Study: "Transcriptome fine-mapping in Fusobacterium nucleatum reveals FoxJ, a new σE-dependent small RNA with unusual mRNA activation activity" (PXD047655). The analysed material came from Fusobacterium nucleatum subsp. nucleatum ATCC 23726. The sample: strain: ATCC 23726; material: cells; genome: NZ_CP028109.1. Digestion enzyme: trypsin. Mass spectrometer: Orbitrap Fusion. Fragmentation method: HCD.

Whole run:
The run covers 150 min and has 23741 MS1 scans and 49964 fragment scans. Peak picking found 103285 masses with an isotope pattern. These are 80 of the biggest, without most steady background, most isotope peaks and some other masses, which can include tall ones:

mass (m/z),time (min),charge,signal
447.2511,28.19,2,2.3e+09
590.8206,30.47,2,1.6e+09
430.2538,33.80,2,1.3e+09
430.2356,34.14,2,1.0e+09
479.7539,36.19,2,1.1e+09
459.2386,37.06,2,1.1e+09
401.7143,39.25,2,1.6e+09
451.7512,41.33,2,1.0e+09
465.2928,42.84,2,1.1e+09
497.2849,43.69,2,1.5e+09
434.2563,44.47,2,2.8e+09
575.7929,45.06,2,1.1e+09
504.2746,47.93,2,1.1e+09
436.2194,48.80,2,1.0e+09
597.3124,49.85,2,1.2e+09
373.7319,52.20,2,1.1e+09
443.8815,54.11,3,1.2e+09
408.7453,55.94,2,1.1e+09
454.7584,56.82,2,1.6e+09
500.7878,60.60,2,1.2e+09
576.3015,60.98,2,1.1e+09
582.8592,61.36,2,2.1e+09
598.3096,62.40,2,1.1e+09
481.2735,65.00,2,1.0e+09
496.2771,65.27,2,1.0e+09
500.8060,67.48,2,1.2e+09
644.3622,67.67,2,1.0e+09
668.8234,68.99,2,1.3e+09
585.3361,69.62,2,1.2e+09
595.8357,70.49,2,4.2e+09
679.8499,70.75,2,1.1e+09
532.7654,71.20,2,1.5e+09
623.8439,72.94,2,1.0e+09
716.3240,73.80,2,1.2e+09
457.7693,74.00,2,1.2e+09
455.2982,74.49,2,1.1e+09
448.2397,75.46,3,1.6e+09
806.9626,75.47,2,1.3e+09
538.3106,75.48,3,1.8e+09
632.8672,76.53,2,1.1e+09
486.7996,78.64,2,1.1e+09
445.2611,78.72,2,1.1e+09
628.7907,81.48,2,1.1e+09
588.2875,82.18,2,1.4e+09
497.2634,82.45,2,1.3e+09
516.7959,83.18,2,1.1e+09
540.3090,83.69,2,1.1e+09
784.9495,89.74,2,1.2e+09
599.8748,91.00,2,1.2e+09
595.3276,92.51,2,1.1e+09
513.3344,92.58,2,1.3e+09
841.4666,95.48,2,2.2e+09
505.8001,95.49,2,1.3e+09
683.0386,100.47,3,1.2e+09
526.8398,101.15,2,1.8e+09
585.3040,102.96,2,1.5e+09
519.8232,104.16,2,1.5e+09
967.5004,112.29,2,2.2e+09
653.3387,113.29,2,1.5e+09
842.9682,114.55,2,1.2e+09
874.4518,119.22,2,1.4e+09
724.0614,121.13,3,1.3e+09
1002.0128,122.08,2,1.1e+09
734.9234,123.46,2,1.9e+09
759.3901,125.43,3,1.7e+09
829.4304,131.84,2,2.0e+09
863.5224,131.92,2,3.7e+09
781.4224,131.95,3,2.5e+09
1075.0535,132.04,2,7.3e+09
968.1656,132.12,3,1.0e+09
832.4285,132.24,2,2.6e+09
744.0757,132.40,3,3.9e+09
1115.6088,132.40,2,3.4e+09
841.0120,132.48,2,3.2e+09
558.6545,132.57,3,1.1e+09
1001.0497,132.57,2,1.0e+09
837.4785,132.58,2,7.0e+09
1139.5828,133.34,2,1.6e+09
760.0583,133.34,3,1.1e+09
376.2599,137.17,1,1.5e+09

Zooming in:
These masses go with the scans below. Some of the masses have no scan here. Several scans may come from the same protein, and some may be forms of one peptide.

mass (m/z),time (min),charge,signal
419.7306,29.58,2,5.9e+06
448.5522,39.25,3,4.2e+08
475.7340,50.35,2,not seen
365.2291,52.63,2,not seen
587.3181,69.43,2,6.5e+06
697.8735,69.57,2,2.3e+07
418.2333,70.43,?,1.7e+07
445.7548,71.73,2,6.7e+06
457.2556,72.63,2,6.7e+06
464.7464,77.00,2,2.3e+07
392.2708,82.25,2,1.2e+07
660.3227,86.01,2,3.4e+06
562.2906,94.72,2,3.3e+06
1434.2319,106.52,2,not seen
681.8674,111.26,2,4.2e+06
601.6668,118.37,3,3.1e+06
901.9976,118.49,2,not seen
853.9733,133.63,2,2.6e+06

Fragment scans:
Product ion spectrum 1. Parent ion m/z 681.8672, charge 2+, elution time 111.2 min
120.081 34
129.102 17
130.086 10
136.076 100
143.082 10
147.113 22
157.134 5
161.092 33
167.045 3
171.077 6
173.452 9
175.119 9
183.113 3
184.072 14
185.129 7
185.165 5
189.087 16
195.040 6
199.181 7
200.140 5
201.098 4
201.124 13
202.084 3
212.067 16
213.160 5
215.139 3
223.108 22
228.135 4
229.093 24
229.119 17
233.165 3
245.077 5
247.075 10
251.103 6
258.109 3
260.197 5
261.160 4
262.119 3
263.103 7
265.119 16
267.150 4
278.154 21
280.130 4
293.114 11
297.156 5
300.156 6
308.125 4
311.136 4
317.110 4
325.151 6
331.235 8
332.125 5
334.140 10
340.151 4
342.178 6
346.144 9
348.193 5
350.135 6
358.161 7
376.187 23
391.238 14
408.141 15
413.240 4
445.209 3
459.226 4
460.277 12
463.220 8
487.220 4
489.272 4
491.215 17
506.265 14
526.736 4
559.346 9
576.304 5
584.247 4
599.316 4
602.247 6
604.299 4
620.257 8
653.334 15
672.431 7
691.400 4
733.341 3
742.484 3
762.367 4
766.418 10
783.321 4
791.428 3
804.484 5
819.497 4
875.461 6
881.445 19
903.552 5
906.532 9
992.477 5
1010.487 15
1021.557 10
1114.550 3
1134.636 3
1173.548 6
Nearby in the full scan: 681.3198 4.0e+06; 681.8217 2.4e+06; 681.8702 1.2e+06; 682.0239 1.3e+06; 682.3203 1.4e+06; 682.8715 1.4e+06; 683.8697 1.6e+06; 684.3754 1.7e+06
Identified fragments: 147.113 is y1; 260.197 is y2; 331.235 is y3; 460.277 is y4; 559.346 is y5; 672.431 is y6; 819.497 is y7; 906.532 is y8; 1021.557 is y9; 1134.636 is y10; 229.093 is b2; 342.178 is b3; 129.102 is y1-H2O; 130.086 is y1-NH3; 212.067 is b2-NH3; 325.151 is b3-NH3; 201.098 is a2; 300.156 is internal VEA; 332.125 is internal DSF-H2O; 348.193 is internal SFL; 350.135 is internal DSF; 413.240 is internal LVEA; 463.220 is internal LDSF; 489.272 is internal FLVE; 120.081 is imm(F)
Peptide matches:
* NNLDSFLVEAIK [almost certain, 99%]
Protein: Uncharacterized protein (HMPREF0397_0275, D5RAP0)
Another precursor seems to contribute: TSYEDLFDIMK (2+, m/z 681.32): 189.087 is b2; 278.154 is y2; 391.238 is y3; 506.265 is y4; 653.334 is y5; 766.418 is y6; 881.445 is y7; 1010.487 is y8; 1173.548 is y9

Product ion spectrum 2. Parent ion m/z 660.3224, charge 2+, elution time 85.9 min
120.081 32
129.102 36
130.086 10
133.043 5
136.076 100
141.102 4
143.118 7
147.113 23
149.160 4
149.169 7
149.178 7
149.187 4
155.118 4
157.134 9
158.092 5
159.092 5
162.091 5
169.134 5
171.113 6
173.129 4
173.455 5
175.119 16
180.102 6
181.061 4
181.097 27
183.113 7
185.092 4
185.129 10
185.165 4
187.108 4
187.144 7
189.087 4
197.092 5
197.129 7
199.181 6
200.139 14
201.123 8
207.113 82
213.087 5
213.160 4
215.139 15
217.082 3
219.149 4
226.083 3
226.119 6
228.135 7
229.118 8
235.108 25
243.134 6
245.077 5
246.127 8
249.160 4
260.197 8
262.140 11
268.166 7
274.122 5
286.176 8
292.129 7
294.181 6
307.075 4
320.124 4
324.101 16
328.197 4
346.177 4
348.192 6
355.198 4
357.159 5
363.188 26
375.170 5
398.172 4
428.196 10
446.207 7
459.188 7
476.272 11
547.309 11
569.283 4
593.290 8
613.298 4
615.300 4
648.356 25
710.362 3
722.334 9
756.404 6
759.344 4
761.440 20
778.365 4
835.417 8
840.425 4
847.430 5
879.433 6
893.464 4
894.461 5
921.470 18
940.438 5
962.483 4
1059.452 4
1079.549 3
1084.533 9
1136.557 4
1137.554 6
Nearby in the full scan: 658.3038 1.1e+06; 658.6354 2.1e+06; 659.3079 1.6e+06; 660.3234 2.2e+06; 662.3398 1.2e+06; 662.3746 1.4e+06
Identified fragments: nothing assigned
Peptide matches: unknown

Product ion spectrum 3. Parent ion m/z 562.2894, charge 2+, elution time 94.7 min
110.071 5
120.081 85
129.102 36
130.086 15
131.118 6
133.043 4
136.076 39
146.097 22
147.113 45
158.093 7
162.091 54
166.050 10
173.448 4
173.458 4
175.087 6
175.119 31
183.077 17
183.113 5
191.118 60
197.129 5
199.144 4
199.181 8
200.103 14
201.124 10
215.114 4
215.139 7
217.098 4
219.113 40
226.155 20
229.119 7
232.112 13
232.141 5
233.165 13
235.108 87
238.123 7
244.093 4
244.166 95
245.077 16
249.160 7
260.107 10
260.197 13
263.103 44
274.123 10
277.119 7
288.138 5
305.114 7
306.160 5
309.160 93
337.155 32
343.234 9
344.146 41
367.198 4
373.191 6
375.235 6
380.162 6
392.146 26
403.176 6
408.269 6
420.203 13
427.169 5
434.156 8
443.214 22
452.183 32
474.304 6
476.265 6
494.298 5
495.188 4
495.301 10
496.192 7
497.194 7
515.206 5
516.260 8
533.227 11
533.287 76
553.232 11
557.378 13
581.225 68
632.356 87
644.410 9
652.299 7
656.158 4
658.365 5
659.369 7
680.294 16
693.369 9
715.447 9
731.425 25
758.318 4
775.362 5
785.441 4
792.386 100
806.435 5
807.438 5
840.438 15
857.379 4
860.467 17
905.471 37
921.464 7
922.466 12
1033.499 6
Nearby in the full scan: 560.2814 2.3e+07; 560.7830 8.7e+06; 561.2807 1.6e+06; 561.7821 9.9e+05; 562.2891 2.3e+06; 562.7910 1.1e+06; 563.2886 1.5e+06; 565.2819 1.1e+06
Identified fragments: 175.119 is y1; 306.160 is y2; 420.203 is y3; 533.287 is y4; 632.356 is y5; 792.386 is y6; 905.471 is y7; 219.113 is b2; 158.093 is y1-NH3; 403.176 is y3-NH3; 516.260 is y4-NH3; 775.362 is y6-NH3; 191.118 is a2; 373.191 is internal IC[Carbamidomethyl]V; 120.081 is imm(F); 133.043 is imm(C(cam))
Peptide matches:
* AFIC[Carbamidomethyl]VLNMR [almost certain, 99%]
Protein: UvrABC system protein C (uvrC, Q8REL0)

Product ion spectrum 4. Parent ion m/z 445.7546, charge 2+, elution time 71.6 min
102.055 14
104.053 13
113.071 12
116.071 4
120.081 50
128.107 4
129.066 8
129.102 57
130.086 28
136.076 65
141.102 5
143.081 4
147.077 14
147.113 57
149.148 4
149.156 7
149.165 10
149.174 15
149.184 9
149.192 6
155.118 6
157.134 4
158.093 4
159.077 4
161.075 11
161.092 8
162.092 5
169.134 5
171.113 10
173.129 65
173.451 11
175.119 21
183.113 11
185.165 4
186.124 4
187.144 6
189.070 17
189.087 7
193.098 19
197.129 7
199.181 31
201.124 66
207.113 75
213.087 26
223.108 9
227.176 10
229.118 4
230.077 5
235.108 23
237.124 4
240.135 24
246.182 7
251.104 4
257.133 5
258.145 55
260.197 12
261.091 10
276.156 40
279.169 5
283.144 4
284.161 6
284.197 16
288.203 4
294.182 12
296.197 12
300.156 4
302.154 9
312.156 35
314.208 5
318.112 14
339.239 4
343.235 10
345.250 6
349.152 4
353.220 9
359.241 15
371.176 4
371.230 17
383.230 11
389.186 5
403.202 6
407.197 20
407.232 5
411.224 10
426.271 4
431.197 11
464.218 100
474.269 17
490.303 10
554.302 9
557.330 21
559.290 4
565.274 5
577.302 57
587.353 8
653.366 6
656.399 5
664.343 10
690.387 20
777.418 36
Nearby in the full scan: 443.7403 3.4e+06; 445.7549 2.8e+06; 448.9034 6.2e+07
Identified fragments: 147.113 is y1; 276.156 is y2; 407.197 is y3; 464.218 is y4; 577.302 is y5; 690.387 is y6; 777.418 is y7; 201.124 is b2; 314.208 is b3; 129.102 is y1-H2O; 130.086 is y1-NH3; 258.145 is y2-H2O; 389.186 is y3-H2O; 559.290 is y5-H2O; 183.113 is b2-H2O; 296.197 is b3-H2O; 173.129 is a2; 284.197 is internal IIG; 302.154 is internal IGM; 318.112 is internal GME; 371.230 is internal SIIG; 431.197 is internal IGME; 102.055 is imm(E); 104.053 is imm(M)
Peptide matches:
* ISIIGMEK [almost certain, 99%]
Protein: Uncharacterized protein (HMPREF0397_0997, D5RCR2)

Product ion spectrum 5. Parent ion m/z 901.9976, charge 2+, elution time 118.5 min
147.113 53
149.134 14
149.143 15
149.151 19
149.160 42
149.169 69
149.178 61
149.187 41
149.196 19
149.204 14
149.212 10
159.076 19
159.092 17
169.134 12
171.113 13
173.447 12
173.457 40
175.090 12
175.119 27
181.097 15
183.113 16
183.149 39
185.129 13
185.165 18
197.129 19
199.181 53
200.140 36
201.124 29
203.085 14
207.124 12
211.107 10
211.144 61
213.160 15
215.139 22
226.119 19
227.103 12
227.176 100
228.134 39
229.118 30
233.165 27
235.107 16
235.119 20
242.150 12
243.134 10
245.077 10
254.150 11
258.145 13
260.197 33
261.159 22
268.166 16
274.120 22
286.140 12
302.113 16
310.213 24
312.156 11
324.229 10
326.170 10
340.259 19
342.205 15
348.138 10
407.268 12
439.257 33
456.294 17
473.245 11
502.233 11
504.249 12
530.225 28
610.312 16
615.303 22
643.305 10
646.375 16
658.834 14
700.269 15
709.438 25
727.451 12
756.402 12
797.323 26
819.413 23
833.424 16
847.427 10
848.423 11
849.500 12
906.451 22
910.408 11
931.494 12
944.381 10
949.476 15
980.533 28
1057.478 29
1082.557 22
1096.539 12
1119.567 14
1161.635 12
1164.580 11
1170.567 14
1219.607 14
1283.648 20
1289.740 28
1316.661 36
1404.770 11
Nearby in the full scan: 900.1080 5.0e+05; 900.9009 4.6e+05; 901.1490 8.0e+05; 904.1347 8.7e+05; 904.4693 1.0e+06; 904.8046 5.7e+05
Identified fragments: 147.113 is y1; 260.197 is y2; 407.268 is y3; 1082.557 is y9; 1219.607 is y10; 610.312 is y10²⁺; 1316.661 is y11; 658.834 is y11²⁺; 227.176 is b2; 340.259 is b3; 1283.648 is b11; 199.181 is a2
Peptide matches:
* ILIFPHGENFDIFLK [almost certain, 99%]
Protein: Uncharacterized protein (HMPREF0397_0275, D5RAP0)

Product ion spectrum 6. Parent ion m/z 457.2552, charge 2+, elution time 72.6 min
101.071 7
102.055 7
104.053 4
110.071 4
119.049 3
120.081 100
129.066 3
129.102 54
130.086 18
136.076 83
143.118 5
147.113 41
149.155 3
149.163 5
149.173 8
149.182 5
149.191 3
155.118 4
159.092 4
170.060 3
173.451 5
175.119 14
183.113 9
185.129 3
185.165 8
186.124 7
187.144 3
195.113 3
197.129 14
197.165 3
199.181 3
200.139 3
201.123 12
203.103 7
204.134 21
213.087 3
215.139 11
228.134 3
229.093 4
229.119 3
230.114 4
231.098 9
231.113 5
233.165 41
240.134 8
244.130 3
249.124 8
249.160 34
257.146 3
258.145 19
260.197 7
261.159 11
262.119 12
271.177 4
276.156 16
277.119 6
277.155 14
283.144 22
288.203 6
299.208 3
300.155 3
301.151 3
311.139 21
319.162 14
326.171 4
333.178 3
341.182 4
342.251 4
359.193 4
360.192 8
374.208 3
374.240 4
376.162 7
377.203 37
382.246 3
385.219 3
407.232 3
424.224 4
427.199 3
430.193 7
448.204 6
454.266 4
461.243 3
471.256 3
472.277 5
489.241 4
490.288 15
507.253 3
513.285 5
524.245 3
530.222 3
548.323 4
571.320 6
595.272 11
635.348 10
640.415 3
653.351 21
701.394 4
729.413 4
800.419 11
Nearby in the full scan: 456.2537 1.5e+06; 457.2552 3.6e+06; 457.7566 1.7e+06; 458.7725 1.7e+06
Identified fragments: 147.113 is y1; 276.156 is y2; 377.203 is y3; 490.288 is y4; 653.351 is y5; 800.419 is y6; 261.159 is b2; 424.224 is b3; 129.102 is y1-H2O; 130.086 is y1-NH3; 258.145 is y2-H2O; 359.193 is y3-H2O; 472.277 is y4-H2O; 233.165 is a2; 187.144 is internal LT-CO; 197.129 is internal LT-H2O; 203.103 is internal TE-CO; 213.087 is internal TE-H2O; 215.139 is internal LT; 231.098 is internal TE; 249.160 is internal YL-CO; 277.155 is internal YL; 283.144 is internal FY-CO; 311.139 is internal FY; 102.055 is imm(E); 120.081 is imm(F); 136.076 is imm(Y)
Peptide matches:
* IFYLTEK [almost certain, 99%]
Protein: Uncharacterized protein (HMPREF0397_0275, D5RAP0)

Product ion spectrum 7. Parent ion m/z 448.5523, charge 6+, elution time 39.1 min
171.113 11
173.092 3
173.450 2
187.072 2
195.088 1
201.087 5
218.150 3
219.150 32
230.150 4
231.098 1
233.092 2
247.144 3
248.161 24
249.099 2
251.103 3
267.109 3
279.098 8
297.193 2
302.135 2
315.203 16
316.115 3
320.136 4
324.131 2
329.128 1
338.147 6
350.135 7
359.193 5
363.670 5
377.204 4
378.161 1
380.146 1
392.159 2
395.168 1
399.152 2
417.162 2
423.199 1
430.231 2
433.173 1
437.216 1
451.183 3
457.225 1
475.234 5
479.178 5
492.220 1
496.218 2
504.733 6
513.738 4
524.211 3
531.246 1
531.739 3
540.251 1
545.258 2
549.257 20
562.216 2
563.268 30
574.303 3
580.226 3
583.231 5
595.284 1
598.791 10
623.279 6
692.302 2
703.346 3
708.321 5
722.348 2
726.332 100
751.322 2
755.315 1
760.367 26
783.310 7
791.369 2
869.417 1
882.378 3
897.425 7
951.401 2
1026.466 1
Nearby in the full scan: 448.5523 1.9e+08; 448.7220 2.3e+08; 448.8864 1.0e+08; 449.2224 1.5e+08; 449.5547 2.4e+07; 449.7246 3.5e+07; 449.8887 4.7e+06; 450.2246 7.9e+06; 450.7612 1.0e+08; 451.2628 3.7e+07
Identified fragments: nothing assigned
Peptide matches: no peptide assigned

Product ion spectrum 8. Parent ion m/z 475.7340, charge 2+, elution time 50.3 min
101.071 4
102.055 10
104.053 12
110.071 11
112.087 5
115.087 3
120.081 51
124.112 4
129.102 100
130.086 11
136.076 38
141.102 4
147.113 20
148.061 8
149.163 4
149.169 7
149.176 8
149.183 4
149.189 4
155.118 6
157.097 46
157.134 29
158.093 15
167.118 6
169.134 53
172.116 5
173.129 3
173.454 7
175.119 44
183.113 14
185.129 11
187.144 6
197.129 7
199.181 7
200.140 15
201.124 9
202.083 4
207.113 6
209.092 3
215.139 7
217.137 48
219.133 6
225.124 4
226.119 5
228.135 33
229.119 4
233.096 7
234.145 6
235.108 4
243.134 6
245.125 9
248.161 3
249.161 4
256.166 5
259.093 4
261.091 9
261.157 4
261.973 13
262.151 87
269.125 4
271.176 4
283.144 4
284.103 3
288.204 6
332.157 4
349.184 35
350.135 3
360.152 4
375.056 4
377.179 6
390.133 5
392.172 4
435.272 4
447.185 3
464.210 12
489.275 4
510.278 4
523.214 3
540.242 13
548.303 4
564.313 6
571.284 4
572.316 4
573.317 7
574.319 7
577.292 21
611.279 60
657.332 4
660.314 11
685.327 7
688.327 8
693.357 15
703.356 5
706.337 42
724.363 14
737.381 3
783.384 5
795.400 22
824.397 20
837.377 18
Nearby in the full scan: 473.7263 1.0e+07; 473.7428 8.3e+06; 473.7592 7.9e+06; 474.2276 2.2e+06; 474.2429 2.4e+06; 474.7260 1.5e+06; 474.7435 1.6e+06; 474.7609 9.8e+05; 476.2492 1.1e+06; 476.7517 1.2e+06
Identified fragments: 175.119 is y1; 262.151 is y2; 349.184 is y3; 464.210 is y4; 577.292 is y5; 706.337 is y6; 837.377 is y7; 158.093 is y1-NH3; 245.125 is y2-NH3; 332.157 is y3-NH3; 447.185 is y4-NH3; 688.327 is y6-H2O; 217.137 is a2; 102.055 is imm(E); 104.053 is imm(M); 112.087 is imm(R-NH3)
Peptide matches:
* IMELDSSR [almost certain, 99%]
Protein: Citrate transporter (HMPREF0397_1782, D5REZ7)
Another precursor seems to contribute: GVAIAYDSR (2+, m/z 476.25): 157.097 is b2; 228.135 is b3; 377.179 is y3; 540.242 is y4; 611.279 is y5; 724.363 is y6; 795.400 is y7

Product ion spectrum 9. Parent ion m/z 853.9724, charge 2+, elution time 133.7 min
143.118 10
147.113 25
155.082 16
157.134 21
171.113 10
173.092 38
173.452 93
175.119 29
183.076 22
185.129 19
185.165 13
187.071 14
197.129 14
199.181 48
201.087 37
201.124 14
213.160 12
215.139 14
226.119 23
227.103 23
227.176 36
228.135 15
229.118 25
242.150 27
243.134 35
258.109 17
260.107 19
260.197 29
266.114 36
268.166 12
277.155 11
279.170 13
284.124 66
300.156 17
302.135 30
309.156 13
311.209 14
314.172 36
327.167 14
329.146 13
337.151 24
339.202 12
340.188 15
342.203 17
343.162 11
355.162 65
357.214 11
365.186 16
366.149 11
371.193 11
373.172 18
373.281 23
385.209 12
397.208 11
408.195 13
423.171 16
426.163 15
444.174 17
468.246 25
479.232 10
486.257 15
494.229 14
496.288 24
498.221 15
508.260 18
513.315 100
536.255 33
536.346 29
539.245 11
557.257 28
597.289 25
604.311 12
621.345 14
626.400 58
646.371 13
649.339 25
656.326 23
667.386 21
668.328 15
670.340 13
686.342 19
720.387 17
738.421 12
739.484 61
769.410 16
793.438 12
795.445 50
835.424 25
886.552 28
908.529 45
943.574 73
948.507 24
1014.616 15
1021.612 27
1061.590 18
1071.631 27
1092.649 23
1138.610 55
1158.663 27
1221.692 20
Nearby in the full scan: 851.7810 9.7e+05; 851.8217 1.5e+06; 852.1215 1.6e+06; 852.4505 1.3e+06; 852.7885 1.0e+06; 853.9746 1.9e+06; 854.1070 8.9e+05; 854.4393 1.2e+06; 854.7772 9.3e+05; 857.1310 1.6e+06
Identified fragments: 147.113 is y1; 260.197 is y2; 373.281 is y3; 536.346 is y4; 667.386 is y5; 738.421 is y6; 795.445 is y7; 908.529 is y8; 1021.612 is y9; 1092.649 is y10; 1221.692 is y11; 201.087 is b2; 302.135 is b3; 373.172 is b4; 486.257 is b5; 686.342 is b7; 183.076 is b2-H2O; 284.124 is b3-H2O; 355.162 is b4-H2O; 468.246 is b5-H2O; 597.289 is b6-H2O; 668.328 is b7-H2O; 173.092 is a2; 242.150 is internal IGA; 260.107 is internal GAM; 314.172 is internal ALE; 357.214 is internal ATAL; 366.149 is internal AMY; 385.209 is internal ALEA; 408.195 is internal MYL; 423.171 is internal GAMY; 479.232 is internal AMYL
Peptide matches:
* EATALEAIIGAMYLLK [almost certain, 99%]
Protein: Mini-ribonuclease 3-like protein (mrnCL, Q8RIL0)

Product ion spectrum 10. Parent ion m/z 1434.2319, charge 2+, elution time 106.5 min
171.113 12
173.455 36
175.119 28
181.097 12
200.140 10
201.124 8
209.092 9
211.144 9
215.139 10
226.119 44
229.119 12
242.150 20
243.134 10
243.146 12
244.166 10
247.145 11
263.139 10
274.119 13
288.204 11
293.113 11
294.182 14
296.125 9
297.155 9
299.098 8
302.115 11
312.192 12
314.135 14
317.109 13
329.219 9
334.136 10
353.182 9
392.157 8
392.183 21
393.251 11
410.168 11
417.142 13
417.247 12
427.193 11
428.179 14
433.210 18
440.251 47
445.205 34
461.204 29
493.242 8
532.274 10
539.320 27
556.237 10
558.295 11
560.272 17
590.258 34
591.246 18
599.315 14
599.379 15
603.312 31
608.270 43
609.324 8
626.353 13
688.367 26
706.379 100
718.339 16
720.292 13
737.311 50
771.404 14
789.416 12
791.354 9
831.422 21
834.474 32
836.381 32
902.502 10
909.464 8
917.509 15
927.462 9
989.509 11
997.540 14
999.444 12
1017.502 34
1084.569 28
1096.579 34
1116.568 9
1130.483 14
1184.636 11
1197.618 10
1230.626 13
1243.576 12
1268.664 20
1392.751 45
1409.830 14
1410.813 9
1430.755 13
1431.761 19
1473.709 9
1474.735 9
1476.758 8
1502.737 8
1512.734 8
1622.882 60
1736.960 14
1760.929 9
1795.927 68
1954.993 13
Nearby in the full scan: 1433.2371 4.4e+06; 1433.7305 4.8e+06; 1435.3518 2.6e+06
Identified fragments: nothing assigned
Peptide matches: unknown
A peptide near this m/z would explain some peaks: DSNKYEVYMLPTLQVSYKPTDFVK (2+, m/z 1433.22): 317.109 is b3; 393.251 is y3; 445.205 is b4; 608.270 is b5; 609.324 is y5; 706.379 is y6; 737.311 is b6; 834.474 is y7; 836.381 is b7; 997.540 is y8; 999.444 is b8; 1084.569 is y9; 1130.483 is b9; 1622.882 is y14

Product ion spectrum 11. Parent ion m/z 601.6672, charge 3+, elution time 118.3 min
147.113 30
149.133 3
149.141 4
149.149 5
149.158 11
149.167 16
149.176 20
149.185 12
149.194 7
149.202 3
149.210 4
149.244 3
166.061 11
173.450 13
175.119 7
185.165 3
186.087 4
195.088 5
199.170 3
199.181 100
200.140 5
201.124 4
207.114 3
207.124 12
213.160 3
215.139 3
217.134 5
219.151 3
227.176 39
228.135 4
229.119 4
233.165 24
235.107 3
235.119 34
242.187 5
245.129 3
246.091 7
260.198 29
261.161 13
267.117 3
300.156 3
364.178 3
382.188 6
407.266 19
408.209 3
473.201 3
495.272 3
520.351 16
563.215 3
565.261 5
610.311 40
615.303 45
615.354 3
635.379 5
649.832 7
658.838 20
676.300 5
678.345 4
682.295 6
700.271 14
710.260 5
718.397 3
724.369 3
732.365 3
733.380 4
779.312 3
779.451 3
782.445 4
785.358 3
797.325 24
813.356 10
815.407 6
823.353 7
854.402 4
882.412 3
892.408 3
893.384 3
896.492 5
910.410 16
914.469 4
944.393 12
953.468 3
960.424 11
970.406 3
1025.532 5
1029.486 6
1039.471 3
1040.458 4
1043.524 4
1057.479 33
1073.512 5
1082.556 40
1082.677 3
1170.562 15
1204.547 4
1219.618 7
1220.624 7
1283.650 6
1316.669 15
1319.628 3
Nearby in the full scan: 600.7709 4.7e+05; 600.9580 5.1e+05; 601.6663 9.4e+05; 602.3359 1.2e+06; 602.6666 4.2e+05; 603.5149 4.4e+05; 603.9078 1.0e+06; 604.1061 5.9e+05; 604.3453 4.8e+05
The same neutral mass as scan 5, in a different charge state and at about the same time. The peaks in common include scan 5's y1, y2, y3, y9, y10, y10²⁺, y11 and y11²⁺.
Identified fragments: 147.113 is y1; 260.198 is y2; 407.266 is y3; 520.351 is y4; 635.379 is y5; 782.445 is y6; 896.492 is y7; 1025.532 is y8; 1082.556 is y9; 1219.618 is y10; 610.311 is y10²⁺; 1316.669 is y11; 658.838 is y11²⁺; 732.365 is y12²⁺; 227.176 is b2; 1283.650 is b11; 242.187 is y2-H2O; 649.832 is y11-H2O²⁺; 199.181 is a2; 382.188 is internal FPH; 495.272 is internal IFPH; 682.295 is internal PHGENF; 1220.624 is y10 isotope
Peptide matches:
* ILIFPHGENFDIFLK [almost certain, 99%]
Protein: Uncharacterized protein (HMPREF0397_0275, D5RAP0)
Another precursor seems to contribute: MNIGQVLEVHLGMAMR (3+, m/z 600.31): 175.119 is y1; 246.091 is b2; 565.261 is y5; 678.345 is y6; 815.407 is y7; 914.469 is y8

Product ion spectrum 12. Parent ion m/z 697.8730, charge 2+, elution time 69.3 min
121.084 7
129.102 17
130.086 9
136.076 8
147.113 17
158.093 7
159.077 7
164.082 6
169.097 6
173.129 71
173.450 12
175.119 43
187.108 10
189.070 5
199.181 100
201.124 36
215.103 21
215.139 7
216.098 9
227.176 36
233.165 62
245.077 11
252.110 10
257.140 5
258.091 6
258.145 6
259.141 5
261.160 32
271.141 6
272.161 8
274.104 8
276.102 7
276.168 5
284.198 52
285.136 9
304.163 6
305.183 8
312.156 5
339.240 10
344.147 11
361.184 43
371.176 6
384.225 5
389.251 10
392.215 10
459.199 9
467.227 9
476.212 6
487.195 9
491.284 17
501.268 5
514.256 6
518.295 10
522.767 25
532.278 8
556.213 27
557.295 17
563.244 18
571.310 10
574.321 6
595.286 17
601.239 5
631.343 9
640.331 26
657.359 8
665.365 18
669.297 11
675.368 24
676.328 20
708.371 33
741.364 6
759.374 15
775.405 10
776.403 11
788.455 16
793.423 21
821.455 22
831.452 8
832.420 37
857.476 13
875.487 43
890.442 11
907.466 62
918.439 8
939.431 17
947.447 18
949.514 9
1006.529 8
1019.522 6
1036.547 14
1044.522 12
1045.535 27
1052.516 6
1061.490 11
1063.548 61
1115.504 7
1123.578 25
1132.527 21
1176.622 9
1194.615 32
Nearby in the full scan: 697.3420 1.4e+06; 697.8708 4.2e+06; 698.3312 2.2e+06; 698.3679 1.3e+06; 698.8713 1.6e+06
Identified fragments: 175.119 is y1; 304.163 is y2; 467.227 is y3; 595.286 is y4; 708.371 is y5; 821.455 is y6; 949.514 is y7; 1036.547 is y8; 1123.578 is y9; 1194.615 is y10; 201.124 is b2; 272.161 is b3; 158.093 is y1-NH3; 1019.522 is y8-NH3; 173.129 is a2; 136.076 is imm(Y)
Peptide matches:
* SIASSQIIQYER [highly likely, 90%]
Protein: UvrABC system protein C (uvrC, Q8REL0)

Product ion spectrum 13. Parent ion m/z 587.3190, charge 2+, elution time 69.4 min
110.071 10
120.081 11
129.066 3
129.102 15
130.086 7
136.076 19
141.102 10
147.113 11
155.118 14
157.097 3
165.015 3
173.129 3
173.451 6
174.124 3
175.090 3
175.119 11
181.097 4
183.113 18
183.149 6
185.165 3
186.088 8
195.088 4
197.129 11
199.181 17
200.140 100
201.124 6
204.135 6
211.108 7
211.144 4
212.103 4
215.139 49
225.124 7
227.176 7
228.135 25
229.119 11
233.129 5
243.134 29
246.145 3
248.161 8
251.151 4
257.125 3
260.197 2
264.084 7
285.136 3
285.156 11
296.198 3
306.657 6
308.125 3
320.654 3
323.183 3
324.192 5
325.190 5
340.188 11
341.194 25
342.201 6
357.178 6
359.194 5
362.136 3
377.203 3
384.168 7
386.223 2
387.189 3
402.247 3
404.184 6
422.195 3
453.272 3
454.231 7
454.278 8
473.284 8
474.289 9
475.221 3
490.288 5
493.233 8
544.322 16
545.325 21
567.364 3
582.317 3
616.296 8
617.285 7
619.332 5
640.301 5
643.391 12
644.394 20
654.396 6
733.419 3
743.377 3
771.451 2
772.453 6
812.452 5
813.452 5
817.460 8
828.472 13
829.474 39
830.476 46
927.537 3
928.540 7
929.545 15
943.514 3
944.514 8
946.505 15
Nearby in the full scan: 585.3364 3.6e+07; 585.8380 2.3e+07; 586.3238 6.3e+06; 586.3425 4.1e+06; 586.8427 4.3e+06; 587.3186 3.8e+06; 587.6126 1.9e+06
Identified fragments: 147.113 is y1; 204.135 is y2; 341.194 is y3; 454.278 is y4; 567.364 is y5; 654.396 is y6; 817.460 is y7; 946.505 is y8; 228.135 is b2; 357.178 is b3; 129.102 is y1-H2O; 130.086 is y1-NH3; 323.183 is y3-H2O; 211.108 is b2-NH3; 200.140 is a2; 493.233 is internal IEYS; 110.071 is imm(H); 136.076 is imm(Y)
Peptide matches:
* NIEYSLLHGK [almost certain, 99%]
Protein: Uncharacterized protein (HMPREF0397_0275, D5RAP0)
Another precursor seems to contribute: NINPIEIETK (2+, m/z 585.82): 248.161 is y2; 377.203 is y3; 490.288 is y4; 619.332 is y5; 943.514 is y8

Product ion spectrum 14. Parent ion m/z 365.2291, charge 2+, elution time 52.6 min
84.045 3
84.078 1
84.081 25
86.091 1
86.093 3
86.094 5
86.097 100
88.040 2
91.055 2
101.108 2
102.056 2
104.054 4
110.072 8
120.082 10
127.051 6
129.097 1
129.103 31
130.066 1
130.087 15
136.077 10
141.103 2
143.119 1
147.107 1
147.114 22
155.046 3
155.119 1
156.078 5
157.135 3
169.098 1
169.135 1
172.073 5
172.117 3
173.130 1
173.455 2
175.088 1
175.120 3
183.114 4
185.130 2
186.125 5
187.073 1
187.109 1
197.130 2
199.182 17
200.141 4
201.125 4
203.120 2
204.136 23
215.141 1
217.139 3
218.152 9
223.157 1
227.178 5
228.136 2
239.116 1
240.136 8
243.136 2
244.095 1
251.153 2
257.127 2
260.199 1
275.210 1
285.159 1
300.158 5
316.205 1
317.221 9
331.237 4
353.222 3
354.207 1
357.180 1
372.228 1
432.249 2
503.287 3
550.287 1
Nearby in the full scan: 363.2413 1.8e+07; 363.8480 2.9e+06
Identified fragments: 147.114 is y1; 204.136 is y2; 317.221 is y3; 432.249 is y4; 503.287 is y5; 227.178 is b2; 129.103 is y1-H2O; 130.087 is y1-NH3; 186.125 is y2-H2O; 187.109 is y2-NH3; 199.182 is a2; 157.135 is internal IA-CO; 185.130 is internal IA; 187.073 is internal AD; 300.158 is internal IAD; 357.180 is internal ADIG; 84.081 is imm(K-NH3); 86.097 is imm(L/I); 88.040 is imm(D); 101.108 is imm(K)
Peptide matches:
* LIADIGK [highly likely, 95%]
Protein: Uncharacterized protein (HMPREF0397_0997, D5RCR2)

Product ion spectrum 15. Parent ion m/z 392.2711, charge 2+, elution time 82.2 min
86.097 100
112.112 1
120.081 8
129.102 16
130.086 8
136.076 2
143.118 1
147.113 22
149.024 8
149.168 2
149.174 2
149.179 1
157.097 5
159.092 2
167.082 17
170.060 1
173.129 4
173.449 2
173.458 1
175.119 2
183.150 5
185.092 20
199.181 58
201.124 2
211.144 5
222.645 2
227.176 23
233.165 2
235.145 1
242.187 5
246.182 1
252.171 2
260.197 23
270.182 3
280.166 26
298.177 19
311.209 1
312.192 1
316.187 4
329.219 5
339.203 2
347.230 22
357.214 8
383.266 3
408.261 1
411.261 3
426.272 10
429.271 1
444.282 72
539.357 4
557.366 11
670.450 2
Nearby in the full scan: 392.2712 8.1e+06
Identified fragments: 147.113 is y1; 260.197 is y2; 347.230 is y3; 444.282 is y4; 222.645 is y4²⁺; 557.366 is y5; 670.450 is y6; 227.176 is b2; 129.102 is y1-H2O; 130.086 is y1-NH3; 242.187 is y2-H2O; 329.219 is y3-H2O; 426.272 is y4-H2O; 539.357 is y5-H2O; 270.182 is y5-H2O²⁺; 199.181 is a2; 383.266 is prec-H2O²⁺; 157.097 is internal PS-CO; 167.082 is internal PS-H2O; 173.129 is internal SL-CO; 183.150 is internal IP-CO; 185.092 is internal PS; 201.124 is internal SL; 211.144 is internal IP; 280.166 is internal IPS-H2O; 298.177 is internal IPS; 411.261 is internal LIPS; 86.097 is imm(L/I)
Peptide matches:
* ILIPSLK [almost certain, 99%]
Protein: Uncharacterized protein (HMPREF0397_0275, D5RAP0)

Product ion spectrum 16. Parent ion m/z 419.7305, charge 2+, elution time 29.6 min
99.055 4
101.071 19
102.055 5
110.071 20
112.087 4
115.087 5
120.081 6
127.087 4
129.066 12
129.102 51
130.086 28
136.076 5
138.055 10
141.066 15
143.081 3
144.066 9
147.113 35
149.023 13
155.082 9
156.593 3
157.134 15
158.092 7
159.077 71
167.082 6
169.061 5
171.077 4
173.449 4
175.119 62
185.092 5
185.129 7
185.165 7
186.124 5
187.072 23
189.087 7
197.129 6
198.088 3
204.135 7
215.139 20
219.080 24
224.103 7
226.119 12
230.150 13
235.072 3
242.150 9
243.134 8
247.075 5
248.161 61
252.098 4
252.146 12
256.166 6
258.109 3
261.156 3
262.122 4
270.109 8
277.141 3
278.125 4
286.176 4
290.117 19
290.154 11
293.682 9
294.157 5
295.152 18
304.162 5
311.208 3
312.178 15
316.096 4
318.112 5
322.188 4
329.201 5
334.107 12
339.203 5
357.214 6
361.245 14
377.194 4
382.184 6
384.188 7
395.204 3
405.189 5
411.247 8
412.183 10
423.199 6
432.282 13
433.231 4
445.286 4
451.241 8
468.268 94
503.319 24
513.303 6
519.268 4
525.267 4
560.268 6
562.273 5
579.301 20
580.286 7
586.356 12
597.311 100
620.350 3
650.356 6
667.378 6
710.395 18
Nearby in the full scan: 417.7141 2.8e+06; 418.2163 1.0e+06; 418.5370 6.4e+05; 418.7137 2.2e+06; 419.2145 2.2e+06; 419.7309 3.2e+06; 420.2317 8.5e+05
Identified fragments: 175.119 is y1; 312.178 is y2; 411.247 is y3; 468.268 is y4; 597.311 is y5; 710.395 is y6; 129.066 is b2; 242.150 is b3; 158.092 is y1-NH3; 295.152 is y2-NH3; 451.241 is y4-NH3; 579.301 is y5-H2O; 580.286 is y5-NH3; 290.154 is y5-H2O²⁺; 101.071 is a2; 294.157 is internal GVH; 423.199 is internal EGVH; 102.055 is imm(E); 110.071 is imm(H); 112.087 is imm(R-NH3)
Peptide matches:
* GAIEGVHR [almost certain, 99%]
Protein: Ribonuclease HII (rnhB, Q8RDX3)
Another precursor seems to contribute: DAM[Oxidation]AAITK (2+, m/z 418.71): 147.113 is y1; 187.072 is b2; 248.161 is y2; 334.107 is b3; 361.245 is y3; 432.282 is y4; 503.319 is y5; 650.356 is y6

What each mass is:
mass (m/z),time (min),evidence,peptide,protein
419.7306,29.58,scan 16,GAIEGVHR,rnhB
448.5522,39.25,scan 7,unknown,-
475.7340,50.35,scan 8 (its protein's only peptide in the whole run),IMELDSSR,Citrate transporter (D5REZ7) (rests on one peptide)
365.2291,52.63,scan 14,LIADIGK,Uncharacterized protein (D5RCR2)
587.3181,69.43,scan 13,NIEYSLLHGK,Uncharacterized protein (D5RAP0)
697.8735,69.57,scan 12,SIASSQIIQYER,uvrC
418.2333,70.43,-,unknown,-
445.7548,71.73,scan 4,ISIIGMEK,Uncharacterized protein (D5RCR2)
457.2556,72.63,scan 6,IFYLTEK,Uncharacterized protein (D5RAP0)
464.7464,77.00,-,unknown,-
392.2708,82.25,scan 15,ILIPSLK,Uncharacterized protein (D5RAP0)
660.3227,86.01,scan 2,unknown,-
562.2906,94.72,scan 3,AFIC[Carbamidomethyl]VLNMR,uvrC
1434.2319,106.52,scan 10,unknown,-
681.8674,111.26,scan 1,NNLDSFLVEAIK,Uncharacterized protein (D5RAP0)
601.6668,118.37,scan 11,ILIFPHGENFDIFLK,Uncharacterized protein (D5RAP0)
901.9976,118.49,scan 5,ILIFPHGENFDIFLK,Uncharacterized protein (D5RAP0)
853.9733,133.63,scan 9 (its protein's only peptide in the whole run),EATALEAIIGAMYLLK,mrnCL (rests on one peptide)

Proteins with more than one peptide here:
- Scans 1, 5, 6, 11, 13 and 15: 5 peptides of Uncharacterized protein (HMPREF0397_0275, D5RAP0). These scans cover residues 46-52, 57-71, 185-191 and 271-292 of its 414 residues.
- Scans 3 and 12: 2 peptides of UvrABC system protein C (uvrC, Q8REL0). These scans cover residues 231-242 and 258-266 of its 589 residues.
- Scans 4 and 14: 2 peptides of Uncharacterized protein (HMPREF0397_0997, D5RCR2). These scans cover residues 14-21 and 32-38 of its 338 residues.